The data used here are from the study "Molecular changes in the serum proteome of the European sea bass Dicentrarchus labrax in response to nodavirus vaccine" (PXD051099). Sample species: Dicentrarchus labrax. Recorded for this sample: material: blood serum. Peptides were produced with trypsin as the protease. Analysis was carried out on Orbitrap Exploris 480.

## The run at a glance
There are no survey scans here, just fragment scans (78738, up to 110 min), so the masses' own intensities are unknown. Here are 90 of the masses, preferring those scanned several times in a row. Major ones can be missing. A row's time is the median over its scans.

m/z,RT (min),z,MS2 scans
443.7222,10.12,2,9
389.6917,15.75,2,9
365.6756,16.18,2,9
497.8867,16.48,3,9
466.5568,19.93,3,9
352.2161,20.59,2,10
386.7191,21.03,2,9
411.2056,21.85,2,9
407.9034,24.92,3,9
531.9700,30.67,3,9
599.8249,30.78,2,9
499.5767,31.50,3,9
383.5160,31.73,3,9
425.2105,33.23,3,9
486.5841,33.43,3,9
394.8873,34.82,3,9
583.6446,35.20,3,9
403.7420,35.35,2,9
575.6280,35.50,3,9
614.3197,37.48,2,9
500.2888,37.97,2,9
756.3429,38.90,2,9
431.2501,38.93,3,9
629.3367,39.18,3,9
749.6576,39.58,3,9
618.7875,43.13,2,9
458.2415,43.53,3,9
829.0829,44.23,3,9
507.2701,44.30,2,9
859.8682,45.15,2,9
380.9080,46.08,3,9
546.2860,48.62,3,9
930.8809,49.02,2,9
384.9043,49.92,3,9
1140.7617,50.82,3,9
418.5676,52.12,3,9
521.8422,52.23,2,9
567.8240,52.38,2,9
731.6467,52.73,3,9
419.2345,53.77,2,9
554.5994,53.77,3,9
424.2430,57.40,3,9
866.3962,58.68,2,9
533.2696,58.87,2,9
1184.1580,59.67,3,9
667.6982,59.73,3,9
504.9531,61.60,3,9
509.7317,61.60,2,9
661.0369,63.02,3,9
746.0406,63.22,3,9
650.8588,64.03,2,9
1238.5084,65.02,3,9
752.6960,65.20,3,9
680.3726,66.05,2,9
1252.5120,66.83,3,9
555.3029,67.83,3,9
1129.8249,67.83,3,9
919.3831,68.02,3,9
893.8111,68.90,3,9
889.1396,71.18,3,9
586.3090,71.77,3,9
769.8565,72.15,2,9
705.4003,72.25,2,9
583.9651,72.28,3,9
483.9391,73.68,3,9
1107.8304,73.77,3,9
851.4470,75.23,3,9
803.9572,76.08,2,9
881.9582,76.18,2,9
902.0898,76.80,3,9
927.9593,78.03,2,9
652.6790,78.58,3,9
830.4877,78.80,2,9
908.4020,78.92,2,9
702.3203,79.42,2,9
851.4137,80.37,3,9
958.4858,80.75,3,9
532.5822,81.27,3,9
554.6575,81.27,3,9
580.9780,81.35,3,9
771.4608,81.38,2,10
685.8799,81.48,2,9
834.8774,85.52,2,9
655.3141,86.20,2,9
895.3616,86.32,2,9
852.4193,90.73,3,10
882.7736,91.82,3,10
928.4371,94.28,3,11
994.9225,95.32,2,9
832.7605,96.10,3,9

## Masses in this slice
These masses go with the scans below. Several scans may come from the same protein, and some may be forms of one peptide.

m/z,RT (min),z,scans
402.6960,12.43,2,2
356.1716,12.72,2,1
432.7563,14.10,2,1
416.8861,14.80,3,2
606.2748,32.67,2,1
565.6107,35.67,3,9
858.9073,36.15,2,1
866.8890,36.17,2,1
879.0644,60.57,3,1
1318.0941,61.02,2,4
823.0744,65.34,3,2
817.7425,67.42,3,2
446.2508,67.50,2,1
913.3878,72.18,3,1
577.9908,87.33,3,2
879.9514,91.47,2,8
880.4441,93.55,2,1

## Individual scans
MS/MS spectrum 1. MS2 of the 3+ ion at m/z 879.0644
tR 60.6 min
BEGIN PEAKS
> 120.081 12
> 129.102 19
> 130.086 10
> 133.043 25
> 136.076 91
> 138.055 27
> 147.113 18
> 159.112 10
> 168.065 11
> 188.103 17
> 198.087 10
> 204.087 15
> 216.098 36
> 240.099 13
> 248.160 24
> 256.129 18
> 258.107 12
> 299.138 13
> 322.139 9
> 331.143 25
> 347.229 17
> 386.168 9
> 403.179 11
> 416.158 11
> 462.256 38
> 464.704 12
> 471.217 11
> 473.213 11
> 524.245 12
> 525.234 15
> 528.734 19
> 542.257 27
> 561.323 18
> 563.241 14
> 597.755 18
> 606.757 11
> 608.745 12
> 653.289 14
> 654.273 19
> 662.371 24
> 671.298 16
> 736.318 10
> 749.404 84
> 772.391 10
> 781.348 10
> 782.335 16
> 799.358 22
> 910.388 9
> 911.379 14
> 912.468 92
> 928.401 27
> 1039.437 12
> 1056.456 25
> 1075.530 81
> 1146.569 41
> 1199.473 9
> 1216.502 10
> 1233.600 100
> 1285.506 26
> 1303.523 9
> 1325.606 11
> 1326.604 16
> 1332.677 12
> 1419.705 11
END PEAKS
Peak identities: 129.102 is y1-H2O, 130.086 is y1-NH3, 133.043 is imm. C(cam), 136.076 is imm. Y, 147.113 is y1, 188.103 is a2, 198.087 is b2-H2O, 216.098 is b2, 240.099 is int. EQ-H2O, 248.160 is y2, 256.129 is int. TGP, 258.107 is int. EQ, 322.139 is int. SAY, 347.229 is y3, 386.168 is int. QEQ, 403.179 is int. STVD, 462.256 is y4, 471.217 is b5, 524.245 is b6-H2O, 525.234 is b6-NH3, 542.257 is b6, 561.323 is y5, 653.289 is b7-H2O, 654.273 is b7-NH3, 662.371 is y6, 671.298 is b7, 749.404 is y7, 781.348 is b8-H2O, 782.335 is b8-NH3, 799.358 is b8, 910.388 is b9-H2O, 911.379 is b9-NH3, 912.468 is y8, 928.401 is b9, 1039.437 is b10-NH3, 1056.456 is b10, 1075.530 is y9, 1146.569 is y10, 1199.473 is b11-NH3, 1233.600 is y11, 1285.506 is b12-H2O, 1303.523 is b12, 1332.677 is y12, 1419.705 is y13
ID: NTGPTAEQEQC[Carbamidomethyl]SVSAYYSTVDVTK (very strong, 99%)
Source protein: Hephaestin (cp, A0A8C4EKL5)

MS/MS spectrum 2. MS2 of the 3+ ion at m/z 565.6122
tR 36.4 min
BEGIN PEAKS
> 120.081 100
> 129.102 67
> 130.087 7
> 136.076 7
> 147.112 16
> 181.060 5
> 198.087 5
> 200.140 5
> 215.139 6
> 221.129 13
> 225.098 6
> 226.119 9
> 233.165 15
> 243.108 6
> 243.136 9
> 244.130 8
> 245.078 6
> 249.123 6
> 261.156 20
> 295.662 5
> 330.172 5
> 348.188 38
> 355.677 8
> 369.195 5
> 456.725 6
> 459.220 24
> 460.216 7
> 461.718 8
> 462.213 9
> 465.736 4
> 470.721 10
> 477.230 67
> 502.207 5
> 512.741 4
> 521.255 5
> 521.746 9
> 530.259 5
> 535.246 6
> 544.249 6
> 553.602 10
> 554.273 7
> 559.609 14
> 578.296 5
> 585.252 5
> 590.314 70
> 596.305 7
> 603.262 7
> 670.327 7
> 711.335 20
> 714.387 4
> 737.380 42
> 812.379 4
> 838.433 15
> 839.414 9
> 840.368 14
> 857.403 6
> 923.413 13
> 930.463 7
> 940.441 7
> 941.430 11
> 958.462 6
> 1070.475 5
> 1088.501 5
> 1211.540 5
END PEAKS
Peak identities: 120.081 is imm. F, 129.102 is y1-H2O, 130.087 is y1-NH3, 147.112 is y1, 215.139 is int. IE-CO, 221.129 is int. TF-CO, 225.098 is b2-H2O, 243.108 is b2, 243.136 is int. IE, 244.130 is y2-NH3, 245.078 is int. ED, 249.123 is int. TF, 261.156 is y2, 295.662 is y5²⁺, 330.172 is y3-H2O, 348.188 is y3, 355.677 is b6-H2O²⁺, 369.195 is y6²⁺, 459.220 is y4-H2O, 470.721 is b8-H2O²⁺, 477.230 is y4, 544.249 is b9-H2O²⁺, 559.609 is precursor-H2O³⁺, 590.314 is y5, 596.305 is b5-NH3, 670.327 is y11²⁺, 711.335 is b6-NH3, 737.380 is y6, 838.433 is y7, 840.368 is b7-NH3, 857.403 is b7, 940.441 is b8-H2O, 941.430 is b8-NH3, 958.462 is b8, 1088.501 is b9-NH3, 1211.540 is y10
ID: QNLKEDETFIESNK (very strong, 99%)
Source protein: Hephaestin (cp, A0A8C4EKL5)

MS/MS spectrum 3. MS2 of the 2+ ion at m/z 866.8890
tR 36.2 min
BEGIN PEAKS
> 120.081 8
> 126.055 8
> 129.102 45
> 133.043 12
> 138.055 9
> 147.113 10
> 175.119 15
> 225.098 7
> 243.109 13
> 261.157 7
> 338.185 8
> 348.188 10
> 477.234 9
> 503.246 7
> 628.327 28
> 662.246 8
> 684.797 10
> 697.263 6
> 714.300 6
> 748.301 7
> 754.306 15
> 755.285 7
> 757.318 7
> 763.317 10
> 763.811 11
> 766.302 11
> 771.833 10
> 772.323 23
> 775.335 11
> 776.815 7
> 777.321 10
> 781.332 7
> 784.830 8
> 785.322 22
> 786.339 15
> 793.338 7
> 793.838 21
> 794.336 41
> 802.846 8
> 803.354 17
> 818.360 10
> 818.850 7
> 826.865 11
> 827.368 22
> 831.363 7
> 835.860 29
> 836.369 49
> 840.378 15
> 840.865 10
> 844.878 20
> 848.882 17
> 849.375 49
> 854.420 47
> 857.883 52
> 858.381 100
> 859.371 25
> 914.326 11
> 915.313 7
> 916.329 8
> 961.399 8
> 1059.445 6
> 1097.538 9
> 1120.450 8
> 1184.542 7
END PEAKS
Relative to scan 2, this peptide measures about 37.95 Da heavier. Shared peaks include that scan's b2, y1, y2, y3 and y4.
Peak identities: 120.081 is imm. F, 129.102 is y1-H2O, 147.113 is y1, 225.098 is b2-H2O, 243.109 is b2, 261.157 is y2, 338.185 is b3-H2O, 348.188 is y3, 477.234 is y4, 748.301 is b6-H2O, 766.302 is b6, 784.830 is b13-H2O²⁺, 785.322 is b13-NH3²⁺, 793.838 is b13²⁺, 857.883 is precursor-H2O²⁺, 858.381 is precursor-NH3²⁺, 1120.450 is y9
ID: QNLKEDETFIESNK with a calcium ion in place of two protons (+37.947 Da); the site is not settled (strong, 90%)
Source protein: Hephaestin (cp, A0A8C4EKL5)

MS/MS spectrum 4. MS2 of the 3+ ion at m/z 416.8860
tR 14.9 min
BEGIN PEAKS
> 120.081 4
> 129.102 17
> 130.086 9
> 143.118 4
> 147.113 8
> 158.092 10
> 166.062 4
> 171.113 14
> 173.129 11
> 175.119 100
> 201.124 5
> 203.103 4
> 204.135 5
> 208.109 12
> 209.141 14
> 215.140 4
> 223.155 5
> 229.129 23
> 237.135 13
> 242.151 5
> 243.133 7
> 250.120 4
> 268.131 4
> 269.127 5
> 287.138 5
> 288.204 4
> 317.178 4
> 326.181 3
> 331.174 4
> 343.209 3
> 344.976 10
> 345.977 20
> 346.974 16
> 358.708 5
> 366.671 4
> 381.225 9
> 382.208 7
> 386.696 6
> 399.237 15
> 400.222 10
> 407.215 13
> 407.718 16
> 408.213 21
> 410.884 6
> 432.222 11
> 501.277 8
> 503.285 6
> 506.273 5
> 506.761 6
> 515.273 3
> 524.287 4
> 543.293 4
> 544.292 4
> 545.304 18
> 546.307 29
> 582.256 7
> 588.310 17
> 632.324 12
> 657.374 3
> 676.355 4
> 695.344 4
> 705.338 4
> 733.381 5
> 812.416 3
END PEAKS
Peak identities: 158.092 is y1-NH3, 175.119 is y1, 209.141 is a2, 229.129 is y2-NH3, 237.135 is b2, 326.181 is y3-NH3, 331.174 is b6²⁺, 343.209 is y3, 410.884 is precursor-H2O³⁺, 501.277 is y5, 506.273 is b5-H2O, 506.761 is y10²⁺, 524.287 is b5, 588.310 is y6
ID: HVSISHSGTPAR (very strong, 99%)
Source protein: Ig-like domain-containing protein (A0A8C4FBT1)

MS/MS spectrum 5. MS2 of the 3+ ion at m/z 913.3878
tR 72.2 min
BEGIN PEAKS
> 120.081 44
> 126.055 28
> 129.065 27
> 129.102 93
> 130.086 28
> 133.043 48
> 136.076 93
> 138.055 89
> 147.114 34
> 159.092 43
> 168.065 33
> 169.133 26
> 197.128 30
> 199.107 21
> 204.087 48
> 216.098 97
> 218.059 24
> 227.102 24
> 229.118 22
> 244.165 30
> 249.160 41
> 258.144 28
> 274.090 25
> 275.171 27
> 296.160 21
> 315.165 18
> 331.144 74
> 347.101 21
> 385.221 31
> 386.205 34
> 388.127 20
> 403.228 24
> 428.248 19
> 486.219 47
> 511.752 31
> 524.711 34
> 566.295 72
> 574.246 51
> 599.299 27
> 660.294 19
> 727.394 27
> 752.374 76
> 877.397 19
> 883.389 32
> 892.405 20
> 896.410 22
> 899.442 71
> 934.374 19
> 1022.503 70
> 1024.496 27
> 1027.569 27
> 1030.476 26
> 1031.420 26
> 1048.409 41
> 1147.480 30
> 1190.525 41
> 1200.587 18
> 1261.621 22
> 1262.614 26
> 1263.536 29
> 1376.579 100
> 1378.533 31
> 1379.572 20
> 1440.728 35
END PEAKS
Peak identities: 120.081 is imm. F, 129.102 is y1-H2O, 130.086 is y1-NH3, 133.043 is imm. C(cam), 136.076 is imm. Y, 147.114 is y1, 159.092 is imm. W, 216.098 is b2, 258.144 is y2-NH3, 275.171 is y2, 296.160 is int. PPT, 347.101 is int. GEC[Carbamidomethyl], 385.221 is y3-H2O, 386.205 is y3-NH3, 403.228 is y3, 566.295 is y4, 660.294 is y9²⁺, 752.374 is y5, 899.442 is y6, 1030.476 is y7, 1190.525 is y8, 1376.579 is y10
ID: TNPPTYSNC[Carbamidomethyl]NNVGEC[Carbamidomethyl]MFWYQQK (very strong, 99%)
Source protein: Ig-like domain-containing protein (A0A8C4FBT1)

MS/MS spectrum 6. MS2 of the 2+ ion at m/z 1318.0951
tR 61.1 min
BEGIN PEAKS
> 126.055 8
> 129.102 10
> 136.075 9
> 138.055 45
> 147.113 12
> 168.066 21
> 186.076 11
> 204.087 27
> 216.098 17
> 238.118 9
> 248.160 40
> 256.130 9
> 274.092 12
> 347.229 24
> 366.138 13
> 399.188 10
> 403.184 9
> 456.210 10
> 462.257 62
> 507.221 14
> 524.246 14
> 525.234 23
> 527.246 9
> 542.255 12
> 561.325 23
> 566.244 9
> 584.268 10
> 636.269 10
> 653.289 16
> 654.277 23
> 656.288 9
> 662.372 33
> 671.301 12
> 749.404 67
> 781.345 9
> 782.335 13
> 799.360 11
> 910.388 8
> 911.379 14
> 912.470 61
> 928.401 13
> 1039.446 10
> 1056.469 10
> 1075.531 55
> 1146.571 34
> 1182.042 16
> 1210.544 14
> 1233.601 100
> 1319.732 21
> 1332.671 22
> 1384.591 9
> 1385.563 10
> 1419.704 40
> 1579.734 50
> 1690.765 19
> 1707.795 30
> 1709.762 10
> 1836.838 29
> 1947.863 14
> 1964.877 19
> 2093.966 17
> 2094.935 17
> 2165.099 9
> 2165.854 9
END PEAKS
The same neutral mass as scan 1, in a different charge state. The peaks in common include that scan's y6, y7, y8, y9, y10, y11, y12 and y13.
Peak identities: 129.102 is y1-H2O, 136.075 is imm. Y, 147.113 is y1, 216.098 is b2, 238.118 is int. TGP-H2O, 248.160 is y2, 256.130 is int. TGP, 347.229 is y3, 399.188 is int. PTAE, 403.184 is int. STVD, 462.257 is y4, 524.246 is b6-H2O, 525.234 is b6-NH3, 527.246 is int. PTAEQ, 542.255 is b6, 561.325 is y5, 653.289 is b7-H2O, 654.277 is b7-NH3, 656.288 is int. PTAEQE, 662.372 is y6, 671.301 is b7, 749.404 is y7, 781.345 is b8-H2O, 782.335 is b8-NH3, 799.360 is b8, 910.388 is b9-H2O, 911.379 is b9-NH3, 912.470 is y8, 928.401 is b9, 1056.469 is b10, 1075.531 is y9, 1146.571 is y10, 1182.042 is y21²⁺, 1210.544 is y22²⁺, 1233.601 is y11, 1332.671 is y12, 1384.591 is b13-H2O, 1385.563 is b13-NH3, 1419.704 is y13, 1579.734 is y14, 1690.765 is y15-NH3, 1707.795 is y15, 1836.838 is y16, 1947.863 is y17-NH3, 1964.877 is y17
ID: NTGPTAEQEQC[Carbamidomethyl]SVSAYYSTVDVTK (very strong, 99%)
Source protein: Hephaestin (cp, A0A8C4EKL5)

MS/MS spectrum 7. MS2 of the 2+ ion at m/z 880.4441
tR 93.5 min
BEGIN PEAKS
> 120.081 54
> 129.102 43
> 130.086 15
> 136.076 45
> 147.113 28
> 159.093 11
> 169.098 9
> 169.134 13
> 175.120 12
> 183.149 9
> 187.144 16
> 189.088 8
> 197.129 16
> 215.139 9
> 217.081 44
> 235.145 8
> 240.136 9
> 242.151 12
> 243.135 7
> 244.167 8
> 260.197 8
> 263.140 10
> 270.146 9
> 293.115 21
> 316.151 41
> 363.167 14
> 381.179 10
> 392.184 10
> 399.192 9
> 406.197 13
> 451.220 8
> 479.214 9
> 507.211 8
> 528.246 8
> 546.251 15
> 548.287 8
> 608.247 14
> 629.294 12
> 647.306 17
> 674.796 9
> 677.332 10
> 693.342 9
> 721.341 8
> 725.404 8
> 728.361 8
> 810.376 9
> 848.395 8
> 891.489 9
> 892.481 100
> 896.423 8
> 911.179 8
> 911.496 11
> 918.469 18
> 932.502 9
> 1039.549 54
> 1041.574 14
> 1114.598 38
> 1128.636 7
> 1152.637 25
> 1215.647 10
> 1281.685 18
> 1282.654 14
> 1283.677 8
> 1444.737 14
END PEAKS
Peak identities: 120.081 is imm. F, 129.102 is y1-H2O, 130.086 is y1-NH3, 136.076 is imm. Y, 147.113 is y1, 169.098 is int. PA, 189.088 is a2, 215.139 is int. EL-CO, 217.081 is b2, 235.145 is int. VY-CO, 243.135 is int. EL, 263.140 is int. VY, 270.146 is int. PAT, 293.115 is int. YE, 316.151 is b3, 392.184 is int. VYE, 406.197 is int. YEL, 451.220 is a4, 479.214 is b4, 507.211 is int. DVYE, 608.247 is b5, 647.306 is int. PATFQ[Deamidated]T, 693.342 is a6, 721.341 is b6, 892.481 is y8, 1039.549 is y9, 1152.637 is y10, 1281.685 is y11, 1444.737 is y12
ID: TDVYELFPATFQ[Deamidated]TVK (strong, 90%)
Source protein: Hephaestin (cp, A0A8C4EKL5)

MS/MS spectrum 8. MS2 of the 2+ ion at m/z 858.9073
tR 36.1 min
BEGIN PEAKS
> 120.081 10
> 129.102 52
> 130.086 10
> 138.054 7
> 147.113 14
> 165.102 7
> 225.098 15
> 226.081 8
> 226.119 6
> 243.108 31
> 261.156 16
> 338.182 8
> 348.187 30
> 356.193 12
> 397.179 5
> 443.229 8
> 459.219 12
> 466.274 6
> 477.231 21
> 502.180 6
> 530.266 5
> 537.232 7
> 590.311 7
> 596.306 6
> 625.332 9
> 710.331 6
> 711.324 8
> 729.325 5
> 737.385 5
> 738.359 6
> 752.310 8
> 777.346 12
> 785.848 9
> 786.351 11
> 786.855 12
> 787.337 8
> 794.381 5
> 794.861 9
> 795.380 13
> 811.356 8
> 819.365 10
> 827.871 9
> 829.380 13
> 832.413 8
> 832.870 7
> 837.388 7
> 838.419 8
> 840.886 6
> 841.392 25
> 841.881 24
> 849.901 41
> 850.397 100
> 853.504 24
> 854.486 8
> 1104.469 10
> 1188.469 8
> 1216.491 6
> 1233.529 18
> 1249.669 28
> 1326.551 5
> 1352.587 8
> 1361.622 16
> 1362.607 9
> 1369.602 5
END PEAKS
Compared with scan 2, the neutral mass is about 21.99 Da heavier. Recurring here: scan 2's b2, y1, y2, y3, y4, y5, y6 and y7. Shifted by that mass: scan 2's y10 to 1233.529.
Peak identities: 120.081 is imm. F, 129.102 is y1-H2O, 130.086 is y1-NH3, 147.113 is y1, 225.098 is b2-H2O, 226.081 is b2-NH3, 243.108 is b2, 261.156 is y2, 338.182 is b3-H2O, 348.187 is y3, 356.193 is b3, 459.219 is y4-H2O, 466.274 is b4-H2O, 477.231 is y4, 590.311 is y5, 596.306 is b5-NH3, 711.324 is b6-NH3, 737.385 is y6, 777.346 is b13-NH3²⁺, 785.848 is b13²⁺, 786.351 is y13-NH3²⁺, 786.855 is y13-NH3²⁺ isotope, 838.419 is y7, 849.901 is precursor-H2O²⁺, 850.397 is precursor-NH3²⁺, 1104.469 is y9, 1216.491 is y10-NH3, 1233.529 is y10, 1352.587 is b11-NH3, 1361.622 is y11, 1369.602 is b11
ID: QNLKEDETFIESNK + a sodium ion in place of a proton (+21.982 Da) (site open) (strong, 90%)
Source protein: Hephaestin (cp, A0A8C4EKL5)

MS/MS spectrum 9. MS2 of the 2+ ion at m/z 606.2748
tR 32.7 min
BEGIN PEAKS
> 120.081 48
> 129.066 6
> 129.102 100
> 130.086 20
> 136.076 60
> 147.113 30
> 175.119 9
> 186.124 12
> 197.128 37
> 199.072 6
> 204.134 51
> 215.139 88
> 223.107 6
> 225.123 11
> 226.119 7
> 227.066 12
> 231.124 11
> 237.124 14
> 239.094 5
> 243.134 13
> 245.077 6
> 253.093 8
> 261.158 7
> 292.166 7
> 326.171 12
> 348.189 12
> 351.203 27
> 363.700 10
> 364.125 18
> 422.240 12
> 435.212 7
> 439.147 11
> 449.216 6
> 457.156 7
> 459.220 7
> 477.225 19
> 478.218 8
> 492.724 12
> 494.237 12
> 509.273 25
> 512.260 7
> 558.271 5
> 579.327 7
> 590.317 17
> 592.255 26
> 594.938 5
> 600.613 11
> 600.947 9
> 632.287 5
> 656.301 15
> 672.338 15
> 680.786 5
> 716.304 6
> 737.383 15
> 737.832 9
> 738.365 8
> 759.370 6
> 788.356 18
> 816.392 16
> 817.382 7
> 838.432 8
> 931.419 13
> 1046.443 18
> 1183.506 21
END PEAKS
Relative to scan 2, the neutral mass is about 483.28 Da lighter. Recurring here: that scan's y1, y2, y3, y4, y5, y6 and y7.
Peak identities: 120.081 is imm. F, 129.102 is y1-H2O, 130.086 is y1-NH3, 147.113 is y1, 227.066 is b2-H2O, 245.077 is b2, 261.158 is y2, 348.189 is y3, 457.156 is b4-H2O, 459.220 is y4-H2O, 477.225 is y4, 590.317 is y5, 737.383 is y6, 838.432 is y7
ID: EDETFIESNK (very strong, 99%)
Source protein: Hephaestin (cp, A0A8C4EKL5)
Likely co-fragmented peptide: ELTYKHDDGSYSAFGK, 3+, precursor 606.62. Ions: 204.134 is y2, 243.134 is b2, 351.203 is y3, 422.240 is y4, 509.273 is y5, 672.338 is y6, 759.370 is y7, 816.392 is y8, 931.419 is y9, 1046.443 is y10, 1183.506 is y11

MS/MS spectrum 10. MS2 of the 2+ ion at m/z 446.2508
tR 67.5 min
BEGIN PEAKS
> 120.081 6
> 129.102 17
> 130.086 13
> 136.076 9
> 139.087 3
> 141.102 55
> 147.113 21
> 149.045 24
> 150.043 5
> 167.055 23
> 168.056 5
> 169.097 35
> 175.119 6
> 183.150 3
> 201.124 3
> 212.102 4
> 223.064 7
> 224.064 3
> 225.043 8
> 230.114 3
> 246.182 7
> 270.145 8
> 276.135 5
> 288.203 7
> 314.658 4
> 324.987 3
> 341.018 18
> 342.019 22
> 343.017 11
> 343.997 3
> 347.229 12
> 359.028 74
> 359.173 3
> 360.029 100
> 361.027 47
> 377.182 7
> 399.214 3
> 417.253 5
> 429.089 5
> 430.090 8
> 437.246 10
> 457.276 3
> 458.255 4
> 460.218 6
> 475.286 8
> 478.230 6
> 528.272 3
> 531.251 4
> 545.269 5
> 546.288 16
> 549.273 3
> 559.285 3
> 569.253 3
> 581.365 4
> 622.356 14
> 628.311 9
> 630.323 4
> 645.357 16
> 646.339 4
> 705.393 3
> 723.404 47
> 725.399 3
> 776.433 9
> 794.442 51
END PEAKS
Peak identities: 120.081 is imm. F, 129.102 is y1-H2O, 130.086 is y1-NH3, 141.102 is a2, 147.113 is y1, 169.097 is b2, 246.182 is y2, 270.145 is b3, 347.229 is y3, 359.173 is int. TFQ-H2O, 377.182 is int. TFQ, 437.246 is precursor-H2O²⁺, 457.276 is y4-H2O, 475.286 is y4, 478.230 is int. TFQT, 545.269 is b5, 622.356 is y5, 628.311 is b6-H2O, 705.393 is y6-H2O, 723.404 is y6, 776.433 is y7-H2O, 794.442 is y7
ID: PATFQTVK (very strong, 99%)
Source protein: Hephaestin (cp, A0A8C4EKL5)

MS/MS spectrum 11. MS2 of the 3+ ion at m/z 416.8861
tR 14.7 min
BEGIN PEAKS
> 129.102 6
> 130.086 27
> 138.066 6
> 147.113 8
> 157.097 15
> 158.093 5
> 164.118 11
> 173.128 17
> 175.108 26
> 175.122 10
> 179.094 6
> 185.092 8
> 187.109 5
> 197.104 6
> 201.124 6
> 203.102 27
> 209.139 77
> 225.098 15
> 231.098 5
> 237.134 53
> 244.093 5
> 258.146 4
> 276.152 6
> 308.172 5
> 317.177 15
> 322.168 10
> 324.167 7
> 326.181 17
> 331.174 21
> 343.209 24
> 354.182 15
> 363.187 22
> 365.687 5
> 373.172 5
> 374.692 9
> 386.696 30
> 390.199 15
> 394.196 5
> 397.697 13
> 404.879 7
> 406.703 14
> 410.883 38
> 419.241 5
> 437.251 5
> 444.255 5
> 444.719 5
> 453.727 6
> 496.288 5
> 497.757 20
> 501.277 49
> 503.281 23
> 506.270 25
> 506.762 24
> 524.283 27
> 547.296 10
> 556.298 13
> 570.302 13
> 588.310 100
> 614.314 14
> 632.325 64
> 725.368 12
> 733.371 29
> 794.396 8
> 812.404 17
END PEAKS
Same precursor as scan 4 and at about the same time. Recurring here: that scan's b2, b5, b6²⁺, y1, y3, y5, y6 and y10²⁺.
Peak identities: 158.093 is y1-NH3, 173.128 is int. SI-CO, 175.122 is y1, 187.109 is int. VS, 197.104 is int. SH-CO, 201.124 is int. SI, 209.139 is a2, 225.098 is int. SH, 237.134 is b2, 322.168 is b6-H2O²⁺, 324.167 is b3, 326.181 is y3-NH3, 331.174 is b6²⁺, 343.209 is y3, 354.182 is y7-H2O²⁺, 363.187 is y7²⁺, 365.687 is b7-H2O²⁺, 374.692 is b7²⁺, 394.196 is b8-H2O²⁺, 397.697 is y8-H2O²⁺, 406.703 is y8²⁺, 410.883 is precursor-H2O³⁺, 419.241 is b4-H2O, 437.251 is b4, 444.255 is y4, 444.719 is b9-H2O²⁺, 453.727 is b9²⁺, 496.288 is a5, 497.757 is y10-H2O²⁺, 501.277 is y5, 506.270 is b5-H2O, 506.762 is y10²⁺, 524.283 is b5, 547.296 is y11-H2O²⁺, 556.298 is y11²⁺, 570.302 is y6-H2O, 588.310 is y6, 725.368 is y7, 794.396 is y8-H2O, 812.404 is y8
ID: HVSISHSGTPAR (very strong, 99%)
Source protein: Ig-like domain-containing protein (A0A8C4FBT1)
Likely co-fragmented peptide: TTELNEK, 2+, precursor 417.71. Ions: 147.113 is y1, 203.102 is b2, 390.199 is y3, 503.281 is y4, 632.325 is y5, 733.371 is y6

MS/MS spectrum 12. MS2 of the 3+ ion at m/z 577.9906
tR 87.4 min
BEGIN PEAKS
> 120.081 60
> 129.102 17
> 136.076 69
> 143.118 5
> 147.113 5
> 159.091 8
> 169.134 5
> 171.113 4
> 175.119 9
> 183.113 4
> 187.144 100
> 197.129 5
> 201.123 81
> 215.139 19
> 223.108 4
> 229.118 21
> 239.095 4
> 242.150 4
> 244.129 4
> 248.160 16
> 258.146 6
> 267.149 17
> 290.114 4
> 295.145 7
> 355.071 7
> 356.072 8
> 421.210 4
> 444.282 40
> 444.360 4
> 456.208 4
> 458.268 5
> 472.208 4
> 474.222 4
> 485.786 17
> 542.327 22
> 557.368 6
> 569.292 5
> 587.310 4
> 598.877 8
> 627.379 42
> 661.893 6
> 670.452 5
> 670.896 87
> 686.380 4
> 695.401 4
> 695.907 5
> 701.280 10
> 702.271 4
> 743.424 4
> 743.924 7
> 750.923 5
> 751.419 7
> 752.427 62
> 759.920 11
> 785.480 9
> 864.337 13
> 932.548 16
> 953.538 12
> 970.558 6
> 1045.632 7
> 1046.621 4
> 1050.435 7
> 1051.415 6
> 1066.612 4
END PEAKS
Peak identities: 136.076 is imm. Y, 143.118 is int. GL-CO, 171.113 is int. GL, 175.119 is y1, 201.123 is a2, 229.118 is b2, 258.146 is int. SGL, 421.210 is int. LYSG, 474.222 is y3-NH3, 485.786 is y8²⁺, 542.327 is y9²⁺, 587.310 is y4-NH3, 627.379 is y11²⁺, 661.893 is y12-H2O²⁺, 670.896 is y12²⁺, 686.380 is y5-NH3, 743.424 is y13-H2O²⁺, 752.427 is y13²⁺, 953.538 is y8-NH3, 970.558 is y8, 1066.612 is y9-NH3
ID: DLYSGLIGPLVIC[Carbamidomethyl]RR (very strong, 99%)
Source protein: Hephaestin (cp, A0A8C4EKL5)
Likely co-fragmented peptide: TLETDKIFDLLPVTK, 3+, precursor 578.33. Ions: 147.113 is y1, 215.139 is b2, 248.160 is y2, 444.282 is y4, 557.368 is y5, 670.452 is y6, 785.480 is y7, 932.548 is y8, 1045.632 is y9

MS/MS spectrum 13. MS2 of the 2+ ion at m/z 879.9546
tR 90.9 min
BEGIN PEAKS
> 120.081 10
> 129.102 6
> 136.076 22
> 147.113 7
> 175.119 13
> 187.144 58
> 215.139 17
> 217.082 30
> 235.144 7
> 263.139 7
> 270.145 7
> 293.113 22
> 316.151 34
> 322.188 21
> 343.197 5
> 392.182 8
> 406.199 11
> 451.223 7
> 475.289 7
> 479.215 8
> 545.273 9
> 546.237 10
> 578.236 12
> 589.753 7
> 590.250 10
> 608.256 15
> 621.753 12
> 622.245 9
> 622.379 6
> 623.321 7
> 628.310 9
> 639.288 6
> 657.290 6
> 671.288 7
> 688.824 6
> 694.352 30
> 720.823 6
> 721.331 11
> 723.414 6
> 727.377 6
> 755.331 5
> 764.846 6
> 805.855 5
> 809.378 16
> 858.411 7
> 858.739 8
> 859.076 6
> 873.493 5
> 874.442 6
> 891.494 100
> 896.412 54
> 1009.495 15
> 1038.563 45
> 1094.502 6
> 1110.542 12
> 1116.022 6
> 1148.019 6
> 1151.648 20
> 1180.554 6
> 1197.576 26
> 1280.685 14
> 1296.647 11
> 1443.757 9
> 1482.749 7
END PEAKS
Relative to scan 7, the neutral mass is about 0.98 Da lighter. Shared peaks include scan 7's b2, b3, b4, b5 and y1. Moved by the same mass: scan 7's y8 to 891.494, y9 to 1038.563, y10 to 1151.648, y11 to 1280.685, y12 to 1443.757.
Peak identities: 120.081 is imm. F, 129.102 is y1-H2O, 136.076 is imm. Y, 147.113 is y1, 217.082 is b2, 270.145 is int. PAT, 316.151 is b3, 392.182 is int. VYE, 406.199 is int. YEL, 451.223 is a4, 475.289 is y4, 479.215 is b4, 545.273 is int. PATFQ, 590.250 is b5-H2O, 608.256 is b5, 873.493 is y8-H2O, 891.494 is y8, 1038.563 is y9, 1151.648 is y10, 1280.685 is y11, 1443.757 is y12
ID: TDVYELFPATFQTVK (very strong, 99%)
Source protein: Hephaestin (cp, A0A8C4EKL5)

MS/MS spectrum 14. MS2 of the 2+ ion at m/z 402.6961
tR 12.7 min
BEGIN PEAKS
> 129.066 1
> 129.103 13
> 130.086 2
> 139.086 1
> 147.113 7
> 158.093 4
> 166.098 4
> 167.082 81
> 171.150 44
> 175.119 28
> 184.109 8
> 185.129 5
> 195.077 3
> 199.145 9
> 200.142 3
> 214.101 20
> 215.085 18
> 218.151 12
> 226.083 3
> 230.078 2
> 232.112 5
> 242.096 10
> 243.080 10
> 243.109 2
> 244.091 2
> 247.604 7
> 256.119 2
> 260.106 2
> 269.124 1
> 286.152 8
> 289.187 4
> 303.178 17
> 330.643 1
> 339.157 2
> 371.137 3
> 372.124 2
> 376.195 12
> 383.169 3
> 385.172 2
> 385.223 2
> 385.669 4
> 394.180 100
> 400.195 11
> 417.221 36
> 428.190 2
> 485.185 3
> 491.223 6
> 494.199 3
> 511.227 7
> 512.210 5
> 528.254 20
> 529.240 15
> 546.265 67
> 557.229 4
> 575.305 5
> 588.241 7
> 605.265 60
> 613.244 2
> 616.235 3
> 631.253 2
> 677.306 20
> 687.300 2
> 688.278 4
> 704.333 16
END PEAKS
Peak identities: 129.103 is y1-H2O, 130.086 is y1-NH3, 147.113 is y1, 226.083 is b3-H2O, 244.091 is b3, 256.119 is b5-H2O²⁺, 383.169 is b4-NH3, 394.180 is precursor-NH3²⁺, 400.195 is b4, 511.227 is b5-H2O, 512.210 is b5-NH3, 529.240 is b5
ID: EGGREEK (weak, 50%)
Source protein: Protein bicaudal D homolog 1-like (LOC127358715, A0A8P4FY85), if the peptide is right

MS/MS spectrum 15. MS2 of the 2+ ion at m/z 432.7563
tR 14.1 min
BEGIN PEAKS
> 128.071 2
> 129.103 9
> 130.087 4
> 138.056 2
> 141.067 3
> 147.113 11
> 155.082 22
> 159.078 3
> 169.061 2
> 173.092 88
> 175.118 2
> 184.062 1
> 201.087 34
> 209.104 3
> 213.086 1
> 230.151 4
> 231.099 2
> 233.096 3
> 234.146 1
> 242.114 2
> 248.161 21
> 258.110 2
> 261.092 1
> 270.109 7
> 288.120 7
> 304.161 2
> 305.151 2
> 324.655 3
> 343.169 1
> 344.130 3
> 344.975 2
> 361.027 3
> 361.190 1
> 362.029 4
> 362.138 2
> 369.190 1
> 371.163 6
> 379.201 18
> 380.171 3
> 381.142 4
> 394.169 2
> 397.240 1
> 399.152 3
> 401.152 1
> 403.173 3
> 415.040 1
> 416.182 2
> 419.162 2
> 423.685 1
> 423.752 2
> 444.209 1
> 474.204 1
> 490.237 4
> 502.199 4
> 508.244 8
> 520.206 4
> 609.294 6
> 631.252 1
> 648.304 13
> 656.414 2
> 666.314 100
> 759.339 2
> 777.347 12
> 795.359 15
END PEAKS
Peak identities: nothing assigned
ID: none found
Some peaks fit a peptide that may have been co-isolated: AEGTEMTK, 2+, precursor 433.70. Ions: 147.113 is y1, 201.087 is b2, 248.161 is y2, 258.110 is b3, 379.201 is y3, 508.244 is y4, 609.294 is y5, 666.314 is y6, 795.359 is y7

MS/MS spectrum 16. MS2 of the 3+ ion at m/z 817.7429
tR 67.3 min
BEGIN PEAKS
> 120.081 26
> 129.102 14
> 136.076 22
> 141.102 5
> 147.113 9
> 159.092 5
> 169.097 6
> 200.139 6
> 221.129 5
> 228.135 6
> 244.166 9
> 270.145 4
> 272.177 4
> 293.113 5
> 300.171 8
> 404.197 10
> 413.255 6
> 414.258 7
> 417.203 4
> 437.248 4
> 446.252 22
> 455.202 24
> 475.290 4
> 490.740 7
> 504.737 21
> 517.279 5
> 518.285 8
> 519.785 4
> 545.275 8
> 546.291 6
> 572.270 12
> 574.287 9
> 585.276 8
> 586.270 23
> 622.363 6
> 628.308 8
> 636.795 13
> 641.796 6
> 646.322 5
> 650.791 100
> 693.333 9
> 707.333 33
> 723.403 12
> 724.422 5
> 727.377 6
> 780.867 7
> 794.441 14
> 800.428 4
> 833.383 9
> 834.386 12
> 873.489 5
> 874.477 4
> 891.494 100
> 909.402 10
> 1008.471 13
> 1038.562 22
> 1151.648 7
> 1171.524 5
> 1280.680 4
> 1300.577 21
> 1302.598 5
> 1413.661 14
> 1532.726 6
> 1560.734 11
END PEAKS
Against scan 13, this peptide measures about 692.31 Da heavier. Shared peaks include that scan's y1, y4, y8, y9, y10 and y11. Shifted by that mass: scan 13's b2 to 909.402 (b9 here), b3 to 1008.471 (b10 here), b4 to 1171.524 (b11 here), b5 to 1300.577 (b12 here).
Peak identities: 120.081 is imm. F, 129.102 is y1-H2O, 136.076 is imm. Y, 141.102 is int. PA-CO, 147.113 is y1, 169.097 is int. PA, 270.145 is int. PAT, 293.113 is int. YE, 437.248 is y8-H2O²⁺, 446.252 is y8²⁺, 455.202 is b9²⁺, 475.290 is y4, 504.737 is b10²⁺, 519.785 is y9²⁺, 545.275 is int. PATFQ, 586.270 is b11²⁺, 622.363 is y5, 646.322 is int. PATFQT, 650.791 is b12²⁺, 693.333 is b7, 707.333 is b13²⁺, 723.403 is y6, 780.867 is b14²⁺, 794.441 is y7, 873.489 is y8-H2O, 874.477 is y8-NH3, 891.494 is y8, 909.402 is b9, 1008.471 is b10, 1038.562 is y9, 1151.648 is y10, 1171.524 is b11, 1280.680 is y11, 1300.577 is b12, 1413.661 is b13, 1532.726 is a14, 1560.734 is b14
ID: MGGGPHRTDVYELFPATFQTVK (very strong, 99%)
Source protein: Hephaestin (cp, A0A8C4EKL5)

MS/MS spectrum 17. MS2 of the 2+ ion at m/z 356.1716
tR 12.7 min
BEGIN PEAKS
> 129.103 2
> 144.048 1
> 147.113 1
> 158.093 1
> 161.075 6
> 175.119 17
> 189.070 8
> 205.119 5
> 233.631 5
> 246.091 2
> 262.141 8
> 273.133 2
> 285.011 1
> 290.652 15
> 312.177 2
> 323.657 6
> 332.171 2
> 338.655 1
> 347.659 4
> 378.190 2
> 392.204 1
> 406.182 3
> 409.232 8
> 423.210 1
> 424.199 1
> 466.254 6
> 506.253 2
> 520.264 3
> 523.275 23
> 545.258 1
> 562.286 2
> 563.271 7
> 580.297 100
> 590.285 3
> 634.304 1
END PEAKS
Peak identities: 158.093 is y1-NH3, 161.075 is a2, 175.119 is y1, 189.070 is b2, 233.631 is y4²⁺, 246.091 is b3, 262.141 is y5²⁺, 290.652 is y6²⁺, 312.177 is y2, 347.659 is precursor-NH3²⁺, 392.204 is y3-NH3, 409.232 is y3, 466.254 is y4, 506.253 is y5-NH3, 523.275 is y5, 563.271 is y6-NH3, 580.297 is y6
ID: MGGGPHR (very strong, 99%)
Source protein: Hephaestin (cp, A0A8C4EKL5)

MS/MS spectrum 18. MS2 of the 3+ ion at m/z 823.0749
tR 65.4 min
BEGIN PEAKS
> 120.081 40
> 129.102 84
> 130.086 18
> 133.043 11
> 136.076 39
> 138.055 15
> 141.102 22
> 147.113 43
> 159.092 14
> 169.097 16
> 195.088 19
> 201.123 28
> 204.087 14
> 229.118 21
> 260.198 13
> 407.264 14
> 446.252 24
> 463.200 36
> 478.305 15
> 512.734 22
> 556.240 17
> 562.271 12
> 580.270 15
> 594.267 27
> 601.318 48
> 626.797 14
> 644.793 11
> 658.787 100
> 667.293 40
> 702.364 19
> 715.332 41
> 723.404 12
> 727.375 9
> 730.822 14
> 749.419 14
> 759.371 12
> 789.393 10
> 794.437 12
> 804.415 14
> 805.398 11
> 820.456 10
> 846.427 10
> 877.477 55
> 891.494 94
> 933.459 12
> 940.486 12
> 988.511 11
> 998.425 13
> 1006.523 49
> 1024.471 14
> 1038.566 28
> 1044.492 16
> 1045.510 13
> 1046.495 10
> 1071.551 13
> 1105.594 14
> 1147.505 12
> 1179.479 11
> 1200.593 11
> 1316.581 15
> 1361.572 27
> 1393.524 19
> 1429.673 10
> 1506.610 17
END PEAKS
Compared with scan 16, this peptide measures about 16.00 Da heavier. The peaks in common include that scan's y1, y6, y7, y8, y8²⁺ and y9. Moved by the same mass, divided by the ion's charge: scan 16's b9²⁺ to 463.200, b10 to 1024.471, b10²⁺ to 512.734, b11²⁺ to 594.267, b12 to 1316.581.
Peak identities: 120.081 is imm. F, 129.102 is y1-H2O, 130.086 is y1-NH3, 136.076 is imm. Y, 147.113 is y1, 446.252 is y8²⁺, 463.200 is b9²⁺, 512.734 is b10²⁺, 594.267 is b11²⁺, 658.787 is b12²⁺, 715.332 is b13²⁺, 723.404 is y6, 794.437 is y7, 891.494 is y8, 1024.471 is b10, 1038.566 is y9, 1316.581 is b12, 1429.673 is b13
ID: M[Oxidation]GGGPHRTDVYELFPATFQTVK (strong, 90%)
Source protein: Hephaestin (cp, A0A8C4EKL5)

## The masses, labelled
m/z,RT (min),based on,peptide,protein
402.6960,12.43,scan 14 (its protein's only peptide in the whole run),EGGREEK (uncertain),"Protein bicaudal D homolog 1-like (A0A8P4FY85), if the peptide is right (rests on one peptide)"
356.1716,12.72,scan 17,MGGGPHR,Hephaestin (A0A8C4EKL5)
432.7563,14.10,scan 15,unassigned,-
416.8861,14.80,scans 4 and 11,HVSISHSGTPAR,Ig-like domain-containing protein (A0A8C4FBT1)
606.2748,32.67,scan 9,EDETFIESNK,Hephaestin (A0A8C4EKL5)
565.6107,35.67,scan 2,QNLKEDETFIESNK,Hephaestin (A0A8C4EKL5)
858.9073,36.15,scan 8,"QNLKEDETFIESNK plus a sodium ion in place of a proton (+21.982 Da), site not determined",Hephaestin (A0A8C4EKL5)
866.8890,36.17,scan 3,"QNLKEDETFIESNK, carrying a calcium ion in place of two protons (+37.947 Da) at an undetermined site",Hephaestin (A0A8C4EKL5)
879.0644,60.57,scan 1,NTGPTAEQEQC[Carbamidomethyl]SVSAYYSTVDVTK,Hephaestin (A0A8C4EKL5)
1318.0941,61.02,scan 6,NTGPTAEQEQC[Carbamidomethyl]SVSAYYSTVDVTK,Hephaestin (A0A8C4EKL5)
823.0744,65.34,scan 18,M[Oxidation]GGGPHRTDVYELFPATFQTVK,Hephaestin (A0A8C4EKL5)
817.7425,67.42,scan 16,MGGGPHRTDVYELFPATFQTVK,Hephaestin (A0A8C4EKL5)
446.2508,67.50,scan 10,PATFQTVK,Hephaestin (A0A8C4EKL5)
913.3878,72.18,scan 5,TNPPTYSNC[Carbamidomethyl]NNVGEC[Carbamidomethyl]MFWYQQK,Ig-like domain-containing protein (A0A8C4FBT1)
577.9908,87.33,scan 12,DLYSGLIGPLVIC[Carbamidomethyl]RR,Hephaestin (A0A8C4EKL5)
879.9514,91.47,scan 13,TDVYELFPATFQTVK,Hephaestin (A0A8C4EKL5)
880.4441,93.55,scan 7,TDVYELFPATFQ[Deamidated]TVK,Hephaestin (A0A8C4EKL5)

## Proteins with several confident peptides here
- Scans 1, 2, 3, 6, 7, 8, 9, 10, 12, 13, 16, 17 and 18: 8 peptides of Hephaestin (cp, A0A8C4EKL5). These scans cover residues 868-906, 949-962 and 1012-1033 of its 1073 residues.
- Scans 4, 5 and 11: 2 peptides of Ig-like domain-containing protein (A0A8C4FBT1). These scans cover residues 45-66 and 77-88 of its 129 residues.